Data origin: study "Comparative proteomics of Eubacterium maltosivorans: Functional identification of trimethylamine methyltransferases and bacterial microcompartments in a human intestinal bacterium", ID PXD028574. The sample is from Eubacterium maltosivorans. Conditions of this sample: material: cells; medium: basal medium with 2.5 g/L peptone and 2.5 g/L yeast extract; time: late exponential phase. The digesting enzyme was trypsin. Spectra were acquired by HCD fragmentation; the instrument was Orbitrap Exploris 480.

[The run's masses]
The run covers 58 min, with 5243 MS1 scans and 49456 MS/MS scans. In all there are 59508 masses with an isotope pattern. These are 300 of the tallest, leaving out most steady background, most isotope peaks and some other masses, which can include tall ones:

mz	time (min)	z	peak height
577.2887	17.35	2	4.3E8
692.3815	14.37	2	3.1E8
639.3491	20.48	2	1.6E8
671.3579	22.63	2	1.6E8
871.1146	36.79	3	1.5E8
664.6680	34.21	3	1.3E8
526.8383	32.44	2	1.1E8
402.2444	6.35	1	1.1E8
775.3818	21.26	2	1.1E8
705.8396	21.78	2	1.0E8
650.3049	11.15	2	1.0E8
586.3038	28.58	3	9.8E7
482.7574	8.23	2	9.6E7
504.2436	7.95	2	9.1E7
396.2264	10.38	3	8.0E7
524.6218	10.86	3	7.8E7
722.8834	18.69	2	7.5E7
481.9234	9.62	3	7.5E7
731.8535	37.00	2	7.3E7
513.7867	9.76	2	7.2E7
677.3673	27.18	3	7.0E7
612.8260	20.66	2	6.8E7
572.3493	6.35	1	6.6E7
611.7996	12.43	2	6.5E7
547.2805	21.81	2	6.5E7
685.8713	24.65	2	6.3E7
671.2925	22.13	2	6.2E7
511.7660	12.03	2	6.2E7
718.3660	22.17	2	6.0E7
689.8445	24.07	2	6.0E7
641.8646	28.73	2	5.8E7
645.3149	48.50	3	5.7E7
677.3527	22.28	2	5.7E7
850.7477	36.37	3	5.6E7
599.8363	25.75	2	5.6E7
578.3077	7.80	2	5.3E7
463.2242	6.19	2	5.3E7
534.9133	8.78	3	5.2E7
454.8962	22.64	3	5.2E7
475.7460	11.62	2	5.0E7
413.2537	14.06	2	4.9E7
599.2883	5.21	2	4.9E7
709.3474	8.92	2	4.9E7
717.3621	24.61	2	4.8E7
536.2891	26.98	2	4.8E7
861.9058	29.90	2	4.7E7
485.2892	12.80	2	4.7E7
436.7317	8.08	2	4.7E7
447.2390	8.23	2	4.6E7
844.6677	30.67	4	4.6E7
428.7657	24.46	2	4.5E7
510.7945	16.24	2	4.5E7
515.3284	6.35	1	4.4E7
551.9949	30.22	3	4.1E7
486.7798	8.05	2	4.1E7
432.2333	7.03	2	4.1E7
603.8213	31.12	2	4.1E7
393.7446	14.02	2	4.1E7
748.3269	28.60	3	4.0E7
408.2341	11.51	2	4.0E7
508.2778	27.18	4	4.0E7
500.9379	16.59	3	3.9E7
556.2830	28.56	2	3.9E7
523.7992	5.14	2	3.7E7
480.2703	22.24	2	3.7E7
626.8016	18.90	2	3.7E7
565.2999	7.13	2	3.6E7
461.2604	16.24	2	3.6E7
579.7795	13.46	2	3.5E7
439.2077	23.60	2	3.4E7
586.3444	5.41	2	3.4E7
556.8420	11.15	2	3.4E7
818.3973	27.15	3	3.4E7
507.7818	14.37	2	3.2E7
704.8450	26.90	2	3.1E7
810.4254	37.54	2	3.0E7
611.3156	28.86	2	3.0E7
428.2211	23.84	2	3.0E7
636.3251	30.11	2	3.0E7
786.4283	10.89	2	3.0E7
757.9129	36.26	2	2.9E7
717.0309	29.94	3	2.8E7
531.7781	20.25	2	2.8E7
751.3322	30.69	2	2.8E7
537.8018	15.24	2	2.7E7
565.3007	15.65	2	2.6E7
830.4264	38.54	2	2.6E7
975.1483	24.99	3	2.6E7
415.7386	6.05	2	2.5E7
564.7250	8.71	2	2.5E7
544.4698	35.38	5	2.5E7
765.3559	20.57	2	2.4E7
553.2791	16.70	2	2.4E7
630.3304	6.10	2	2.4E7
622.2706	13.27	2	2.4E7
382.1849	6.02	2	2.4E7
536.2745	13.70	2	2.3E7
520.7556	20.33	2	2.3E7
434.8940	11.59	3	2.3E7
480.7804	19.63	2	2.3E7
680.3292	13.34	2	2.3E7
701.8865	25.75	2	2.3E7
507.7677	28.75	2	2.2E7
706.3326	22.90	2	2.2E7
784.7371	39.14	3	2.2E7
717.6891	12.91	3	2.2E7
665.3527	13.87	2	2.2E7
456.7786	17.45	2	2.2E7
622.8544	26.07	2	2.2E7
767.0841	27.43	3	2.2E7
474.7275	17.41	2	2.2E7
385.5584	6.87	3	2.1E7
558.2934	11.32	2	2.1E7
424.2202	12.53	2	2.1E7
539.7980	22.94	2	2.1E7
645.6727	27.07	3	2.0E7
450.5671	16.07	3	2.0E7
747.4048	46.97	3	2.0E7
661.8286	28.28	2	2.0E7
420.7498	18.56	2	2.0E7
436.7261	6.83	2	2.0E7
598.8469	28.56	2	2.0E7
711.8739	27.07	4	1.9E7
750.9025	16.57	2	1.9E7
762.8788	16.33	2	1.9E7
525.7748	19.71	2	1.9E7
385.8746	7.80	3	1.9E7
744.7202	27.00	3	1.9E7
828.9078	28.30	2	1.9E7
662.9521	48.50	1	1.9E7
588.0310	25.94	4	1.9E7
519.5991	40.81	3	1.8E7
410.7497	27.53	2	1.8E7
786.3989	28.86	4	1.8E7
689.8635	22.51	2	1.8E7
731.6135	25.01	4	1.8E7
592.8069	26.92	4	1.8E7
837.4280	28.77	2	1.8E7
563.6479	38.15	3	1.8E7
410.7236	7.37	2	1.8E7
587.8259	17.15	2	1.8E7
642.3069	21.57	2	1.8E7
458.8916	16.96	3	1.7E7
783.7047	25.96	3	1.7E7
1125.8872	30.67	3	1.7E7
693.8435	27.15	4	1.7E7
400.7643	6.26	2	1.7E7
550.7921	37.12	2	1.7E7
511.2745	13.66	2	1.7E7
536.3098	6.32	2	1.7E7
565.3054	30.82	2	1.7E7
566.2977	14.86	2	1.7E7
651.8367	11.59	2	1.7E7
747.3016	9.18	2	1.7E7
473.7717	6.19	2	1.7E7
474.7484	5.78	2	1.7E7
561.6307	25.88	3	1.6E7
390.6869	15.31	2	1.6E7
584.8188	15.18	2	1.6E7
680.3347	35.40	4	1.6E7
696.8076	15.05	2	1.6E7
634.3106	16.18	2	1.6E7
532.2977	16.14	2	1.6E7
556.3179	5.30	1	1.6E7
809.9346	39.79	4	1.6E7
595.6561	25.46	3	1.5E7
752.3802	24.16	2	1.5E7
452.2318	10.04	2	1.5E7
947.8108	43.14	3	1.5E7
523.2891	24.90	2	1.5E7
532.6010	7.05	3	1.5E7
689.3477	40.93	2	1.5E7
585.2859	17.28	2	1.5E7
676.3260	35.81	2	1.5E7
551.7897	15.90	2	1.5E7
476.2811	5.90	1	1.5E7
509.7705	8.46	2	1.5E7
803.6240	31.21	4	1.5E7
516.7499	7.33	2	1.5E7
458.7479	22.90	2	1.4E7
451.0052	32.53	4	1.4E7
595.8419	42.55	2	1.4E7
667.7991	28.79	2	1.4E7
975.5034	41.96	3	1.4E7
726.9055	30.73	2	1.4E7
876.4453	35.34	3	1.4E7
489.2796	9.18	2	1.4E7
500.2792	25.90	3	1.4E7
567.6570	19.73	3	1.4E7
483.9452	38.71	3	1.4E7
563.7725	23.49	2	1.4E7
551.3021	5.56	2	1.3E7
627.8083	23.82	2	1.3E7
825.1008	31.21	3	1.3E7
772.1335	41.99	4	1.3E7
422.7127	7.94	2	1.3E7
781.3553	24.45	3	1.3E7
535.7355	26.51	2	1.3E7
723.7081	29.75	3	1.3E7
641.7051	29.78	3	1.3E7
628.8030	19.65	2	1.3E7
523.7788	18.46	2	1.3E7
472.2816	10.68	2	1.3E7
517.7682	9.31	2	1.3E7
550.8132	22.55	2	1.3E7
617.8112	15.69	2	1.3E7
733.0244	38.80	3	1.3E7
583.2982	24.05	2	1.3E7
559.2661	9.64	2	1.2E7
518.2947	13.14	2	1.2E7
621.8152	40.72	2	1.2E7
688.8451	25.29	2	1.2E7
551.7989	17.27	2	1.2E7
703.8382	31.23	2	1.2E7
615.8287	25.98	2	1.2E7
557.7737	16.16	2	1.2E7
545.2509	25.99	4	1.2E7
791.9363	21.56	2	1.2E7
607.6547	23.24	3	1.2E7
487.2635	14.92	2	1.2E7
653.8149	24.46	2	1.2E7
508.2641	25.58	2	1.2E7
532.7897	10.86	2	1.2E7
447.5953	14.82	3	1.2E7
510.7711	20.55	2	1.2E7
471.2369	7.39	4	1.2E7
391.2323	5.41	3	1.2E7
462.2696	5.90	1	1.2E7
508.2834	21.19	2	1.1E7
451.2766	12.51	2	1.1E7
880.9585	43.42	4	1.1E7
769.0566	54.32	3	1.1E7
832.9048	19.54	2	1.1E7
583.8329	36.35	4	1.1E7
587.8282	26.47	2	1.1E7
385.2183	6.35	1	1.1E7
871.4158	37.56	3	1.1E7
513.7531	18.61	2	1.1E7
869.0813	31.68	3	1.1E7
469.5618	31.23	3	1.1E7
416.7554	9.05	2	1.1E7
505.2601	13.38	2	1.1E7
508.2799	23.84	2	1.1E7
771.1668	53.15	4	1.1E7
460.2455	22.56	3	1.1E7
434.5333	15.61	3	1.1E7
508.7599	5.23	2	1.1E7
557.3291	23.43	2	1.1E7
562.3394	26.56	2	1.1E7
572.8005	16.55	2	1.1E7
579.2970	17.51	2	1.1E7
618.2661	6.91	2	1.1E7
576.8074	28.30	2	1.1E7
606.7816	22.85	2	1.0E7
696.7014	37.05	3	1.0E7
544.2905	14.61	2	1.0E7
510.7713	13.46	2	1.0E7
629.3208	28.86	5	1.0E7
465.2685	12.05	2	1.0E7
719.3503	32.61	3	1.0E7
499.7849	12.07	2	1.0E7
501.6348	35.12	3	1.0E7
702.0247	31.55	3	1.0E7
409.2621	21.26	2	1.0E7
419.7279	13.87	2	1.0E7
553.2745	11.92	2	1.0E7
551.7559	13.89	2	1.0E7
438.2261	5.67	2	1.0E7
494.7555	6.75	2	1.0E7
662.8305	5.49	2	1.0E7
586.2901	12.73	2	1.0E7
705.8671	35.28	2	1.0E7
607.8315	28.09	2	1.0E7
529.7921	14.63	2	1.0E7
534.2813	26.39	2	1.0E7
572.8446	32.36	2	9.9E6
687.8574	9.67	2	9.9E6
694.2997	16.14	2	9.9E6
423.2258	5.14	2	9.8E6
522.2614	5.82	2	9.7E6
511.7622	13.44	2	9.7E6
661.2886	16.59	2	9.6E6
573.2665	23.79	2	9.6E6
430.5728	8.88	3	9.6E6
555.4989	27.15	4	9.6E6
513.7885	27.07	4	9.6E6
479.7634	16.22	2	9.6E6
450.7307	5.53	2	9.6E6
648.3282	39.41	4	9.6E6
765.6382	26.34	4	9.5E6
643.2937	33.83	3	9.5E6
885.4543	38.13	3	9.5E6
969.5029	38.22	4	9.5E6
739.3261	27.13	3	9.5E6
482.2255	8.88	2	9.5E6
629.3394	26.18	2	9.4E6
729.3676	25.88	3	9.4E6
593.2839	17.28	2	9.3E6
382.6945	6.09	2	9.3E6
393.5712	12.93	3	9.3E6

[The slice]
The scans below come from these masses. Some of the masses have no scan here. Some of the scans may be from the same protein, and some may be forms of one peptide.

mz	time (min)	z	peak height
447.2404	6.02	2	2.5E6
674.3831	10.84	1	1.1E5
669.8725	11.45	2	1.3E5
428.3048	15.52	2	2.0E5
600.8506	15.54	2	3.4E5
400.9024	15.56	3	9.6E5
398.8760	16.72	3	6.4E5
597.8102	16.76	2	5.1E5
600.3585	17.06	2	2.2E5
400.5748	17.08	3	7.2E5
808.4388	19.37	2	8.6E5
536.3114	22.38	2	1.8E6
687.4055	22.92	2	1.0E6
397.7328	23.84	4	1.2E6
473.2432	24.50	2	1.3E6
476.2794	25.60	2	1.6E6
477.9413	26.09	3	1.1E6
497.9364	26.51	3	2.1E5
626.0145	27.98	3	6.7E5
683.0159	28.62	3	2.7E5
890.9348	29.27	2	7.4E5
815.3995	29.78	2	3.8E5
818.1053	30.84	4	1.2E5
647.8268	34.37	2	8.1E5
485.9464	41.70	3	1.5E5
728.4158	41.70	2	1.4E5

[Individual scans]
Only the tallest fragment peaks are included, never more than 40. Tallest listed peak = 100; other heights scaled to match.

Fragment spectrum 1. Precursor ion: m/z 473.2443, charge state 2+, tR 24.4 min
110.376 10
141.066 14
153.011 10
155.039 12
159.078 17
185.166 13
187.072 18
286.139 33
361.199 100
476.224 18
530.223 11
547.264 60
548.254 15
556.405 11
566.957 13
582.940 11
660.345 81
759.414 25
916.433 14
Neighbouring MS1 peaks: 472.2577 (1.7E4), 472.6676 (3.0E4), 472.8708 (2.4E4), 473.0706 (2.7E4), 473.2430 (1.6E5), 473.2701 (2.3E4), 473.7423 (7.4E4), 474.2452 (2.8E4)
Proposed sequence: ADVLADWR
Probability correct: 99%
From: Uncharacterized protein (CPZ25_016400, A0A4P9CB62)
Fragment assignments:
- 361.20: y(2)
- 660.35: y(5)
- 547.26: y(4)
- 286.14: b(3)
- 759.41: y(6)
- 476.22: y(3)
- 187.07: b(2)
- 159.08: a(2)

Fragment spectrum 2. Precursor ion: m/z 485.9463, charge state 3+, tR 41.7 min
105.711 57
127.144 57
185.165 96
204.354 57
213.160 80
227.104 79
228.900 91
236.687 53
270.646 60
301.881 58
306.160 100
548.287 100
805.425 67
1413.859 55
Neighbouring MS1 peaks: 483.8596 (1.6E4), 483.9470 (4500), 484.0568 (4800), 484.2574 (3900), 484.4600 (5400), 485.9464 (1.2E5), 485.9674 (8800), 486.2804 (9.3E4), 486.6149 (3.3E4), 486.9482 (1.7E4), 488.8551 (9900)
Proposed sequence: LVVPEIGSLIEMR
Probability correct: 90%
From: Uncharacterized protein (CPZ25_016400, A0A4P9CB62)
Fragment assignments:
- 306.16: y(2)
- 548.29: y(4)
- 185.17: a(2)
- 213.16: b(2)
- 227.10: internal-PE
- 805.43: y(7)

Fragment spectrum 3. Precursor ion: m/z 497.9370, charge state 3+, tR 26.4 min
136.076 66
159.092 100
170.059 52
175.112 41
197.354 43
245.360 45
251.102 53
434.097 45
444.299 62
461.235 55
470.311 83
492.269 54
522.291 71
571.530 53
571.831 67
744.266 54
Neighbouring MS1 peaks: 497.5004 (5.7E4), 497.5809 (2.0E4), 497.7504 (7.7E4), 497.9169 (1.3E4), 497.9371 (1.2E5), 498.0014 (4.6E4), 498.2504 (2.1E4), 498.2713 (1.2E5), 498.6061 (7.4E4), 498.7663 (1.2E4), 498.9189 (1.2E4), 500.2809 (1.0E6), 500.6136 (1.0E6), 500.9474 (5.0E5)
Proposed sequence: WYVVDAEGKVLGR
Probability correct: 90%
From: Large ribosomal subunit protein uL13 (rplM, A0A4V1GM15)
Fragment assignments:
- 159.09: imm(W)
- 522.29: y(10)++
- 571.83: y(11)++
- 136.08: imm(Y)
- 444.30: y(4)
- 492.27: precursor-NH3+++

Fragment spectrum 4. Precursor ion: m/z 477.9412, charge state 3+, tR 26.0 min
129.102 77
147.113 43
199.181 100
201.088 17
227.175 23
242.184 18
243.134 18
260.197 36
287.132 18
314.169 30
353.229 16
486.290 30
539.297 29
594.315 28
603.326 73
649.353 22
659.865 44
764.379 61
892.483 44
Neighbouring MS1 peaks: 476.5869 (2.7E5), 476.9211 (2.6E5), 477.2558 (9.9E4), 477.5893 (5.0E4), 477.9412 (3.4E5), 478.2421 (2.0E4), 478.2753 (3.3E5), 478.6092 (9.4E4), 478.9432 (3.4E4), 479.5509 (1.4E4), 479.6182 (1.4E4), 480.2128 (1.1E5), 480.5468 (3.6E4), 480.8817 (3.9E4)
Proposed sequence: LLEALKDYPEIK
Probability correct: 99%
From: Uncharacterized protein (CPZ25_016400, A0A4P9CB62)
Fragment assignments:
- 199.18: a(2)
- 129.10: y(1)-H2O
- 603.33: y(10)++
- 764.38: y(6)
- 892.48: y(7)
- 659.87: y(11)++
- 147.11: y(1)
- 260.20: y(2)
- 486.29: y(4)
- 314.17: internal-LEA
- 594.32: y(10)-H2O++
- 227.18: b(2)
- 649.35: y(5)
- 243.13: internal-LE
- 242.18: y(2)-H2O
- 201.09: internal-EA

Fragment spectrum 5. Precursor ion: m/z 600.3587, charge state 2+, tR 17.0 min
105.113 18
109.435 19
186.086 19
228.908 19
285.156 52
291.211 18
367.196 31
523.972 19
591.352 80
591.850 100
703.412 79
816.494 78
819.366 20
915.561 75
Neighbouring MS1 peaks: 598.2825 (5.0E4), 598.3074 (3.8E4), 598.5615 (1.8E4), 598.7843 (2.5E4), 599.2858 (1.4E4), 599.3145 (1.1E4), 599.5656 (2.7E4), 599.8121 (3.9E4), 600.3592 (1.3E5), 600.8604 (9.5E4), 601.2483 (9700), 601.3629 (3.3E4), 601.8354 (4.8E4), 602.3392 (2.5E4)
Proposed sequence: QGVVLTELGRK
Probability correct: 90%
From: Uncharacterized protein (CPZ25_016400, A0A4P9CB62)
Fragment assignments:
- 591.85: precursor-NH3++
- 591.35: precursor-H2O++
- 703.41: y(6)
- 816.49: y(7)
- 915.56: y(8)
- 285.16: b(3)
- 367.20: b(4)-NH3
- 186.09: b(2)

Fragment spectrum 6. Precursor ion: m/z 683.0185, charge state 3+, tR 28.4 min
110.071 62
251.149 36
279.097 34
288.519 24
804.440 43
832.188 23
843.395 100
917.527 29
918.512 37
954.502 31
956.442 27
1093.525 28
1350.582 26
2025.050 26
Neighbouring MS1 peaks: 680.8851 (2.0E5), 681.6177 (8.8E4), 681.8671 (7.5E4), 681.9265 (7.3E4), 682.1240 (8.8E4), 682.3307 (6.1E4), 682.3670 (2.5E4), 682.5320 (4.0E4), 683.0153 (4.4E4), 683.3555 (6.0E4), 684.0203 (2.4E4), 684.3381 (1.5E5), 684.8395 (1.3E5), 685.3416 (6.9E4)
Proposed sequence: LHANYELLHLPDNIDNR
Probability correct: 60%
Also possible: something else, probability 40%
From: Uncharacterized protein (CPZ25_016400, A0A4P9CB62), if the peptide is right
Fragment assignments:
- 843.40: y(7)
- 110.07: imm(H)
- 251.15: b(2)
- 954.50: b(8)
- 1093.53: y(9)

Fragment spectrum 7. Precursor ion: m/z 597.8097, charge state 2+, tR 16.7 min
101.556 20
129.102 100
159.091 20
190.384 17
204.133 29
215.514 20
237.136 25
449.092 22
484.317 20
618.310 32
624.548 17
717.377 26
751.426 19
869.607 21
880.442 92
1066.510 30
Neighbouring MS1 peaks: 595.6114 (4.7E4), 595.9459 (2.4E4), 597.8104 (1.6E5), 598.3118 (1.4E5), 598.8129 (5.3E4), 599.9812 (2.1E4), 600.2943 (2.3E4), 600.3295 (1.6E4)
Proposed sequence: KWYVVDAEGK
Probability correct: 99%
From: Large ribosomal subunit protein uL13 (rplM, A0A4V1GM15)
Fragment assignments:
- 129.10: y(1)-H2O
- 880.44: y(8)
- 618.31: y(6)
- 1066.51: y(9)
- 204.13: y(2)
- 717.38: y(7)
- 159.09: imm(W)

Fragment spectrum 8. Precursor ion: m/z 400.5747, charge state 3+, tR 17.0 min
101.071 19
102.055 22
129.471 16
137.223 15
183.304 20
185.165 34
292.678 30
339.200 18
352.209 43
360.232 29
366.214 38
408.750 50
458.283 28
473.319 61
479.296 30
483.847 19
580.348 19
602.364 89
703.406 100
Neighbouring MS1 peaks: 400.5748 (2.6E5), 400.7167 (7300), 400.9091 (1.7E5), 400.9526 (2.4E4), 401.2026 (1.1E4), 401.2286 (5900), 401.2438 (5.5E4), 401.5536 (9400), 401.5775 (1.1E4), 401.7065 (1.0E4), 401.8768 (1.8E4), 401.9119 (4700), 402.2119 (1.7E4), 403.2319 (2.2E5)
Proposed sequence: QGVVLTELGRK
Probability correct: 99%
From: Uncharacterized protein (CPZ25_016400, A0A4P9CB62)
Fragment assignments:
- 703.41: y(6)
- 602.36: y(5)
- 473.32: y(4)
- 408.75: y(7)++
- 352.21: y(6)++
- 366.21: b(4)-H2O
- 292.68: y(5)-H2O++
- 479.30: b(5)-H2O
- 360.23: y(3)
- 458.28: y(8)++
- 102.06: imm(E)
- 580.35: b(6)-H2O
- 101.07: a(1)

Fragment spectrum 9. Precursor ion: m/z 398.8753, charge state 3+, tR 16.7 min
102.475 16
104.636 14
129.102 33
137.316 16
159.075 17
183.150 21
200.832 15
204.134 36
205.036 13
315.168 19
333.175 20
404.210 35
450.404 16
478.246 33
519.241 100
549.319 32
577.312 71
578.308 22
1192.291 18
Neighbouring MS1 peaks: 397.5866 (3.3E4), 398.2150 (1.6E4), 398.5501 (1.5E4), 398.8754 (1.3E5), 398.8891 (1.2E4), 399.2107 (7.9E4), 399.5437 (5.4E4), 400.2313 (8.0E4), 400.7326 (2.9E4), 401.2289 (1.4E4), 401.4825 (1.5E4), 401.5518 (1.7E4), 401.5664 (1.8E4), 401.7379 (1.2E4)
Proposed sequence: KWYVVDAEGK
Probability correct: 99%
From: Large ribosomal subunit protein uL13 (rplM, A0A4V1GM15)
Fragment assignments:
- 519.24: y(5)
- 577.31: b(4)
- 204.13: y(2)
- 404.21: y(4)
- 478.25: b(3)
- 129.10: y(1)-H2O
- 549.32: a(4)
- 333.18: y(3)
- 315.17: y(3)-H2O

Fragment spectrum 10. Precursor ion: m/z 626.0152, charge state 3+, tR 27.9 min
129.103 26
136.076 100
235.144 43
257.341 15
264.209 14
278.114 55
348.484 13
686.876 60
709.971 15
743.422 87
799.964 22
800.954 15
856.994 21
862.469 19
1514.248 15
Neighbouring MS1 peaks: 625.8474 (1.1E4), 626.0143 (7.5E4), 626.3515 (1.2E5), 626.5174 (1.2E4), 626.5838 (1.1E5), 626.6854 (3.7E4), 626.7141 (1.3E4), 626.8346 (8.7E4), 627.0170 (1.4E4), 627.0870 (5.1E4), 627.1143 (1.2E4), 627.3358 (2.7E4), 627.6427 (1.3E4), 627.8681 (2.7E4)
Proposed sequence: YNILSTIKSEEPIGRR
Probability correct: 90%
From: Uncharacterized protein (CPZ25_016400, A0A4P9CB62)
Fragment assignments:
- 136.08: imm(Y)
- 743.42: y(13)++
- 686.88: y(12)++
- 278.11: b(2)
- 799.96: y(14)++
- 856.99: y(15)++

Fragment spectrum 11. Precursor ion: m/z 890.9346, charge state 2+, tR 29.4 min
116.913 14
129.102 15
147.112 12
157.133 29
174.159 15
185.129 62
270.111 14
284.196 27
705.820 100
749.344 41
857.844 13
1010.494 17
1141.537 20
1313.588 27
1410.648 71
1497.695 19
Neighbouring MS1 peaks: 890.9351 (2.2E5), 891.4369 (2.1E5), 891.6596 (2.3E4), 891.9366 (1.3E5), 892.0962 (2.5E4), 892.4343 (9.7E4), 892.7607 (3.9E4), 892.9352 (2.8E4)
Proposed sequence: AIVSPGDMDMNYQVLK
Probability correct: 90%
From: Uncharacterized protein (CPZ25_016400, A0A4P9CB62)
Fragment assignments:
- 705.82: y(12)++
- 1410.65: y(12)
- 185.13: b(2)
- 749.34: y(13)++
- 157.13: a(2)
- 284.20: b(3)
- 1313.59: y(11)
- 1141.54: y(9)
- 1497.70: y(13)
- 1010.49: y(8)
- 129.10: y(1)-H2O
- 147.11: y(1)

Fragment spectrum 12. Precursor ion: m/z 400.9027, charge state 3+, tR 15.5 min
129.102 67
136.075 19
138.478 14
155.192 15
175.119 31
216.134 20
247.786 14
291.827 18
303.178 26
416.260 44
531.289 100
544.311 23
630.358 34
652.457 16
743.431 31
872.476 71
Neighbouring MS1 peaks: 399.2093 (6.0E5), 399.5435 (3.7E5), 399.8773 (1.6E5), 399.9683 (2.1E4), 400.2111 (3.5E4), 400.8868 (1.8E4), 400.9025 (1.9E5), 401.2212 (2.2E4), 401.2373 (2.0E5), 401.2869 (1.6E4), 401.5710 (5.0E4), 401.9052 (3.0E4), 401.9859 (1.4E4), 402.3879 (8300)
Proposed sequence: ISKELVDLQR
Probability correct: 99%
From: Uncharacterized protein (CPZ25_016400, A0A4P9CB62)
Fragment assignments:
- 531.29: y(4)
- 872.48: y(7)
- 416.26: y(3)
- 630.36: y(5)
- 743.43: y(6)
- 175.12: y(1)
- 303.18: y(2)
- 544.31: y(9)++
- 216.13: internal-SK

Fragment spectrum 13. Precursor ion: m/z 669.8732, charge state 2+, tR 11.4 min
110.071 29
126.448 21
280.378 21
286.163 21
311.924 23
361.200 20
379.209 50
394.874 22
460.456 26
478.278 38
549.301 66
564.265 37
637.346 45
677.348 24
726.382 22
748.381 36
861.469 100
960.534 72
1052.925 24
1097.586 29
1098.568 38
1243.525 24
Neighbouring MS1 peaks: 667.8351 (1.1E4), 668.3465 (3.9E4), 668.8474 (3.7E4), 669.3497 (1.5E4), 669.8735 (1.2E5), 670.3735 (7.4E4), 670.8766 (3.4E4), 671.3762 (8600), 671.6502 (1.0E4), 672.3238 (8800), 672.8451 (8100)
Proposed sequence: IQHVIAISGGESK
Probability correct: 99%
From: Uncharacterized protein (CPZ25_016400, A0A4P9CB62)
Fragment assignments:
- 861.47: y(9)
- 960.53: y(10)
- 549.30: y(11)++
- 379.21: b(3)
- 478.28: b(4)
- 564.27: y(6)
- 748.38: y(8)
- 1097.59: y(11)
- 110.07: imm(H)
- 677.35: y(7)
- 361.20: b(3)-H2O

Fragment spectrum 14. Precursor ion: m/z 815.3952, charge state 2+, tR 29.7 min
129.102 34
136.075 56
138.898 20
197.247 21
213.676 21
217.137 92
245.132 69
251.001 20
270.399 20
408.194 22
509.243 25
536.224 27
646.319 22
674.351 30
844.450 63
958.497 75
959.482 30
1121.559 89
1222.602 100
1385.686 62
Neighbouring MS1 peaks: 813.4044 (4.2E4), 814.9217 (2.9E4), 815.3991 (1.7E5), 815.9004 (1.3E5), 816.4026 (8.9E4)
Proposed sequence: MLYTYNGLEQLER
Probability correct: 90%
From: Uncharacterized protein (CPZ25_016400, A0A4P9CB62)
Fragment assignments:
- 1222.60: y(10)
- 217.14: a(2)
- 1121.56: y(9)
- 958.50: y(8)
- 245.13: b(2)
- 844.45: y(7)
- 1385.69: y(11)
- 136.08: imm(Y)
- 674.35: y(5)
- 509.24: b(4)
- 408.19: b(3)

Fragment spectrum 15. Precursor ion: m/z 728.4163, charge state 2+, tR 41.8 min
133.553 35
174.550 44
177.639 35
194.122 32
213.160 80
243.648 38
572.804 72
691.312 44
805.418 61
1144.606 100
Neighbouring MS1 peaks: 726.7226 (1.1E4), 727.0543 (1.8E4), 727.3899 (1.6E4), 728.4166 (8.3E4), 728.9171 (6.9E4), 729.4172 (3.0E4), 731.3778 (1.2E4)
Proposed sequence: LVVPEIGSLIEMR
Probability correct: 90%
From: Uncharacterized protein (CPZ25_016400, A0A4P9CB62)
Fragment assignments:
- 1144.61: y(10)
- 213.16: b(2)
- 572.80: y(10)++
- 805.42: y(7)

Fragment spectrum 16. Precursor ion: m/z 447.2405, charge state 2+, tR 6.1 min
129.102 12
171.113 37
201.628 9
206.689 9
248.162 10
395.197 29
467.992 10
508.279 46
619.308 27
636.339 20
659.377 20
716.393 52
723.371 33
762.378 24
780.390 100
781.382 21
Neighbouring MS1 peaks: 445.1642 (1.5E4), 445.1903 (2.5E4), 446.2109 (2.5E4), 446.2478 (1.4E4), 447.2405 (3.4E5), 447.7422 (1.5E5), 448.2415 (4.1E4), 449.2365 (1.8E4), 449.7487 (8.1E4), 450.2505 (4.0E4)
Proposed sequence: LGSQIM(ox)TK
Probability correct: 99%
From: Large ribosomal subunit protein uL13 (rplM, A0A4V1GM15)
Fragment assignments:
- 780.39: y(7)
- 716.39: y(7)-CH4SO
- 508.28: y(4)
- 171.11: b(2)
- 723.37: y(6)
- 395.20: y(3)
- 619.31: y(5)-NH3
- 762.38: y(7)-H2O
- 659.38: y(6)-CH4SO
- 636.34: y(5)
- 129.10: y(1)-H2O
- 248.16: y(2)

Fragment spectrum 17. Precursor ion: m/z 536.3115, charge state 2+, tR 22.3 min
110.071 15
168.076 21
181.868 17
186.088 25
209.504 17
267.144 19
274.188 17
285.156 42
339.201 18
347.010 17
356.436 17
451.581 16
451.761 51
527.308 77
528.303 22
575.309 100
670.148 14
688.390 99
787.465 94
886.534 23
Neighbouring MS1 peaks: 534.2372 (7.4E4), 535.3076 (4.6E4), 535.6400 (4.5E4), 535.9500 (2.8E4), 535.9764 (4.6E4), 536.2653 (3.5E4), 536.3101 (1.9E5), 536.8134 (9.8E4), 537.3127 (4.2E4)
Relative to scan 5, the neutral mass is about 128.09 Da lighter. Shared peaks include that scan's b(2) and b(3). Moved by the same mass: that scan's y(6) to 575.31 (y(5) here), y(7) to 688.39 (y(6) here), y(8) to 787.47 (y(7) here).
Proposed sequence: QGVVLTELGR
Probability correct: 90%
From: Uncharacterized protein (CPZ25_016400, A0A4P9CB62)
Fragment assignments:
- 575.31: y(5)
- 688.39: y(6)
- 787.47: y(7)
- 527.31: precursor-H2O++
- 285.16: b(3)
- 186.09: b(2)
- 886.53: y(8)
- 168.08: b(2)-H2O
- 267.14: b(3)-H2O

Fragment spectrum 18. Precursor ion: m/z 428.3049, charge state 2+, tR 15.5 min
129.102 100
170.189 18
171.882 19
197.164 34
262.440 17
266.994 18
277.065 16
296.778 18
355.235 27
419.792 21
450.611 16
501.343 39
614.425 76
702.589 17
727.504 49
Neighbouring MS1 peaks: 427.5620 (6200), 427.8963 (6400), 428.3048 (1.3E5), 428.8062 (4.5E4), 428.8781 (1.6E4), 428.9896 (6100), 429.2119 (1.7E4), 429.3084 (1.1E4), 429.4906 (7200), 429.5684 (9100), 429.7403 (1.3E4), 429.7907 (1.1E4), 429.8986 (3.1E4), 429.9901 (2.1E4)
Proposed sequence: KIIIQLK
Probability correct: 90%
From: Uncharacterized protein (CPZ25_016400, A0A4P9CB62)
Fragment assignments:
- 129.10: y(1)-H2O
- 614.43: y(5)
- 727.50: y(6)
- 501.34: y(4)
- 355.24: internal-IIQ
- 419.79: precursor-NH3++

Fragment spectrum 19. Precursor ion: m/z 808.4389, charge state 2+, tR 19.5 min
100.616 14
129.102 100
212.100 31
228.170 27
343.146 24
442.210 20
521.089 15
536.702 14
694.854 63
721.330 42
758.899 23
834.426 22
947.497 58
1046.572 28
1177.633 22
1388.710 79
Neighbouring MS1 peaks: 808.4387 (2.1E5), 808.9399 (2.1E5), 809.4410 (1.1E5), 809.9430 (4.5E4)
Proposed sequence: VKPNMVLITDESAAK
Probability correct: 99%
From: Uncharacterized protein (CPZ25_016400, A0A4P9CB62)
Fragment assignments:
- 129.10: y(1)-H2O
- 1388.71: y(13)
- 694.85: y(13)++
- 947.50: y(9)
- 721.33: y(7)
- 1046.57: y(10)
- 228.17: b(2)
- 758.90: y(14)++
- 834.43: y(8)
- 1177.63: y(11)
- 442.21: internal-PNMV

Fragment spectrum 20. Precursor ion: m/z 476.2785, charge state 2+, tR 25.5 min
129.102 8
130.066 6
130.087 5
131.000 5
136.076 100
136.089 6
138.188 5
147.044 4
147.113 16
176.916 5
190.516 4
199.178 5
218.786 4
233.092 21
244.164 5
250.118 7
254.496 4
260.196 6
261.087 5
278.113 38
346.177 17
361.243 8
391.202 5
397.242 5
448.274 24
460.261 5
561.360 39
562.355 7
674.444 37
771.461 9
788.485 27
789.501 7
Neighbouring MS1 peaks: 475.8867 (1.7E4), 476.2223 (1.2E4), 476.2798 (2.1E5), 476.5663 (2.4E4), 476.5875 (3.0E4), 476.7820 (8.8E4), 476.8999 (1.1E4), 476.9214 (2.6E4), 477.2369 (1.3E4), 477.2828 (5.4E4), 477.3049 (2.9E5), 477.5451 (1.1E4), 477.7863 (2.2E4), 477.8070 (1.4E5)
Proposed sequence: YNILSTIK
Probability correct: 99%
From: Uncharacterized protein (CPZ25_016400, A0A4P9CB62)
Fragment assignments:
- 136.08: imm(Y)
- 561.36: y(5)
- 278.11: b(2)
- 674.44: y(6)
- 788.49: y(7)
- 448.27: y(4)
- 147.11: y(1)
- 771.46: y(7)-NH3
- 361.24: y(3)
- 129.10: y(1)-H2O
- 250.12: a(2)
- 260.20: y(2)
- 391.20: b(3)
- 130.09: y(1)-NH3
- 261.09: b(2)-NH3

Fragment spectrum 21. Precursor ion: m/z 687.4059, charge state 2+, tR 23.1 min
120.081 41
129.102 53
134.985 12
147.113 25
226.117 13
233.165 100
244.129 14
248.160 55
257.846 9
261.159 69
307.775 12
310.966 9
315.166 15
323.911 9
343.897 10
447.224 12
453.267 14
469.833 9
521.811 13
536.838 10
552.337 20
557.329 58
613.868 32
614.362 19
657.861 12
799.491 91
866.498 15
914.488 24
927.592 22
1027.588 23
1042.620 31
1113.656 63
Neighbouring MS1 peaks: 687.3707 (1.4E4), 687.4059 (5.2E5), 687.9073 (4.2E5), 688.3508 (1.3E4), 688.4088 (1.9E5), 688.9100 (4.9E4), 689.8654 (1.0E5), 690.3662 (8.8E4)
Proposed sequence: FLADKPELLVTK
Probability correct: 99%
From: Large ribosomal subunit protein uL13 (rplM, A0A4V1GM15)
Fragment assignments:
- 233.17: a(2)
- 799.49: y(7)
- 261.16: b(2)
- 1113.66: y(10)
- 557.33: y(10)++
- 248.16: y(2)
- 129.10: y(1)-H2O
- 120.08: imm(F)
- 613.87: y(11)++
- 1042.62: y(9)
- 147.11: y(1)
- 914.49: b(8)
- 1027.59: b(9)
- 927.59: y(8)
- 552.34: internal-PELLV
- 614.36: b(11)++
- 315.17: internal-ADK
- 453.27: internal-PELL
- 244.13: internal-DK
- 521.81: y(9)++
- 447.22: b(4)

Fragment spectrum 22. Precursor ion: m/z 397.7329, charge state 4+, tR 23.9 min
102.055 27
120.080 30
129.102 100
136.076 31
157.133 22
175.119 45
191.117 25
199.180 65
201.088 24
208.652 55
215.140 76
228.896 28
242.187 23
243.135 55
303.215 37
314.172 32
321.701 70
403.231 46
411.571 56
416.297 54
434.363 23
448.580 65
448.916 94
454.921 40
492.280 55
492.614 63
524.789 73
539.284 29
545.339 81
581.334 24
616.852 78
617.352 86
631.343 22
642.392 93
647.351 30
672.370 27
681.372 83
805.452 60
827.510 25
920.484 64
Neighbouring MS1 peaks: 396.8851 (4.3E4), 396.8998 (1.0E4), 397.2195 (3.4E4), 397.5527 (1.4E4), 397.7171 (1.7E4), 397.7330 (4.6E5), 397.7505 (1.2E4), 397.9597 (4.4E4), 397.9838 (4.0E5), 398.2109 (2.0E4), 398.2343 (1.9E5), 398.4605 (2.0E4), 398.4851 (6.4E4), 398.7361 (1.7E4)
Compared with scan 4, the neutral mass is about 156.10 Da heavier. Moved by the same mass: that scan's y(1) to 303.22 (y(2) here), y(2) to 416.30 (y(3) here), y(4) to 642.39 (y(5) here), y(5) to 805.45 (y(6) here), y(6) to 920.48 (y(7) here).
Proposed sequence: LLEALKDYPEIKR
Probability correct: 99%
From: Uncharacterized protein (CPZ25_016400, A0A4P9CB62)
Fragment assignments:
- 642.39: y(5)
- 617.35: y(10)++ isotope
- 681.37: y(11)++
- 545.34: y(4)
- 616.85: y(10)++
- 215.14: internal-LE-CO
- 524.79: y(8)++
- 321.70: y(5)++
- 199.18: a(2)
- 920.48: y(7)
- 492.61: y(12)+++ isotope
- 805.45: y(6)
- 411.57: y(10)+++
- 243.14: internal-LE
- 208.65: y(3)++
- 492.28: y(12)+++
- 416.30: y(3)
- 403.23: y(6)++
- 175.12: y(1)
- 303.22: y(2)
- 314.17: internal-LEA
- 136.08: imm(Y)
- 672.37: y(11)-H2O++
- 102.06: imm(E)
- 201.09: internal-EA
- 581.33: y(9)++
- 242.19: internal-LK

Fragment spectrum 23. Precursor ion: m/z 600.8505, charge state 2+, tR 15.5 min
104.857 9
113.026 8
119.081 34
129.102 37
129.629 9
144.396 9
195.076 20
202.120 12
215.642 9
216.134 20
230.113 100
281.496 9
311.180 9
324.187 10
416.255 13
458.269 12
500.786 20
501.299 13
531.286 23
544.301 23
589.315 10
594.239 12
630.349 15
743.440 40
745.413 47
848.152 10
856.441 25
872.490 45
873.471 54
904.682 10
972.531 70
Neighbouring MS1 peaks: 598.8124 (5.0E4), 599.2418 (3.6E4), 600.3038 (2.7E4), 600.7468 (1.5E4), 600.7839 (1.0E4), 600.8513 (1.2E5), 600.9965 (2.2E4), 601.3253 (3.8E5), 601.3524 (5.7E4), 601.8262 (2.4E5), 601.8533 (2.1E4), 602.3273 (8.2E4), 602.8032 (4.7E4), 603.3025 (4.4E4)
The same neutral mass as scan 12, in a different charge state and at about the same time. The peaks in common include that scan's y(3), y(4), y(5), y(6), y(7) and y(9)++.
Proposed sequence: ISKELVDLQR
Probability correct: 99%
From: Uncharacterized protein (CPZ25_016400, A0A4P9CB62)
Fragment assignments:
- 872.49: y(7)
- 743.44: y(6)
- 544.30: y(9)++
- 531.29: y(4)
- 500.79: y(8)++
- 630.35: y(5)
- 416.26: y(3)
- 458.27: b(4)

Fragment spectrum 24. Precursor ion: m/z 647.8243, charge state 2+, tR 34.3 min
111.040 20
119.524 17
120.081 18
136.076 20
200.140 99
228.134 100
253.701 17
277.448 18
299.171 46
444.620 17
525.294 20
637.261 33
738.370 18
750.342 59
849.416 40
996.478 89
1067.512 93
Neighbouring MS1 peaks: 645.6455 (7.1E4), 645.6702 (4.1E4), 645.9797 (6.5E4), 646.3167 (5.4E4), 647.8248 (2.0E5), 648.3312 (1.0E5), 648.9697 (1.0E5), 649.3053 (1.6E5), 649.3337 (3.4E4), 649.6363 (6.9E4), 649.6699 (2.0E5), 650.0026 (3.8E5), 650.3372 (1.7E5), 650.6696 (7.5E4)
Proposed sequence: NLAFVLDMSER
Probability correct: 99%
From: Uncharacterized protein (CPZ25_016400, A0A4P9CB62)
Fragment assignments:
- 228.13: b(2)
- 200.14: a(2)
- 1067.51: y(9)
- 996.48: y(8)
- 750.34: y(6)
- 299.17: b(3)
- 849.42: y(7)
- 637.26: y(5)
- 120.08: imm(F)

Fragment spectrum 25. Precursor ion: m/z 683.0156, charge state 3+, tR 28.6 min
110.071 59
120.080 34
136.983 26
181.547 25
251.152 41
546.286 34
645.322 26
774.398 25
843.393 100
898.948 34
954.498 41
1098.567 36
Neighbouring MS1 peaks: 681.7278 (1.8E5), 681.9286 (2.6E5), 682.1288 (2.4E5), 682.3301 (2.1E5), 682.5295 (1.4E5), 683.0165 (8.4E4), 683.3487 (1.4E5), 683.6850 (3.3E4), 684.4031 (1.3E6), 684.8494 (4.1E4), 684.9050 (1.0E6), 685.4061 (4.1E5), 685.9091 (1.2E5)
Proposed sequence: LHANYELLHLPDNIDNR
Probability correct: 90%
From: Uncharacterized protein (CPZ25_016400, A0A4P9CB62)
Fragment assignments:
- 843.39: y(7)
- 110.07: imm(H)
- 954.50: b(8)
- 251.15: b(2)
- 898.95: y(15)++
- 546.29: b(9)++
- 645.32: y(16)+++

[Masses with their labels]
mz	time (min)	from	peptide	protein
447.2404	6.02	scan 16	LGSQIM(ox)TK	rplM
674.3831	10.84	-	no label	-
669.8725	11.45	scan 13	IQHVIAISGGESK	Uncharacterized protein (A0A4P9CB62)
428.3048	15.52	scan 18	KIIIQLK	Uncharacterized protein (A0A4P9CB62)
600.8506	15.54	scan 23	ISKELVDLQR	Uncharacterized protein (A0A4P9CB62)
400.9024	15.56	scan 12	ISKELVDLQR	Uncharacterized protein (A0A4P9CB62)
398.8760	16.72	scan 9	KWYVVDAEGK	rplM
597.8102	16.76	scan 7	KWYVVDAEGK	rplM
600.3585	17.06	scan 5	QGVVLTELGRK	Uncharacterized protein (A0A4P9CB62)
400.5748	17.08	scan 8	QGVVLTELGRK	Uncharacterized protein (A0A4P9CB62)
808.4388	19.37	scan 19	VKPNMVLITDESAAK	Uncharacterized protein (A0A4P9CB62)
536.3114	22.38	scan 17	QGVVLTELGR	Uncharacterized protein (A0A4P9CB62)
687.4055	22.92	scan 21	FLADKPELLVTK	rplM
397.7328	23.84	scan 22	LLEALKDYPEIKR	Uncharacterized protein (A0A4P9CB62)
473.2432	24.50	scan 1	ADVLADWR	Uncharacterized protein (A0A4P9CB62)
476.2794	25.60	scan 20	YNILSTIK	Uncharacterized protein (A0A4P9CB62)
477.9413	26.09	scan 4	LLEALKDYPEIK	Uncharacterized protein (A0A4P9CB62)
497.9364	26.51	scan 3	WYVVDAEGKVLGR	rplM
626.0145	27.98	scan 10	YNILSTIKSEEPIGRR	Uncharacterized protein (A0A4P9CB62)
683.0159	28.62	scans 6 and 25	LHANYELLHLPDNIDNR	Uncharacterized protein (A0A4P9CB62)
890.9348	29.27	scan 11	AIVSPGDMDMNYQVLK	Uncharacterized protein (A0A4P9CB62)
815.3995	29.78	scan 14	MLYTYNGLEQLER	Uncharacterized protein (A0A4P9CB62)
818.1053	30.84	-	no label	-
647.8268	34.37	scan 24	NLAFVLDMSER	Uncharacterized protein (A0A4P9CB62)
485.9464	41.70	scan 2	LVVPEIGSLIEMR	Uncharacterized protein (A0A4P9CB62)
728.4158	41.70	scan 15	LVVPEIGSLIEMR	Uncharacterized protein (A0A4P9CB62)

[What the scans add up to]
- Scans 1, 2, 4, 5, 8, 10, 11, 12, 13, 14, 15, 17, 18, 19, 20, 22, 23, 24 and 25: 16 peptides of Uncharacterized protein (CPZ25_016400, A0A4P9CB62). These scans cover residues 21-70, 90-106, 108-120, 131-146, 217-246, 264-271, 318-330 and 340-354 of its 362 residues. Scan 6 may belong here too.
- Scans 3, 7, 9, 16 and 21: 4 peptides of Large ribosomal subunit protein uL13 (rplM, A0A4V1GM15). These scans cover residues 17-30, 95-106 and 117-124 of its 145 residues.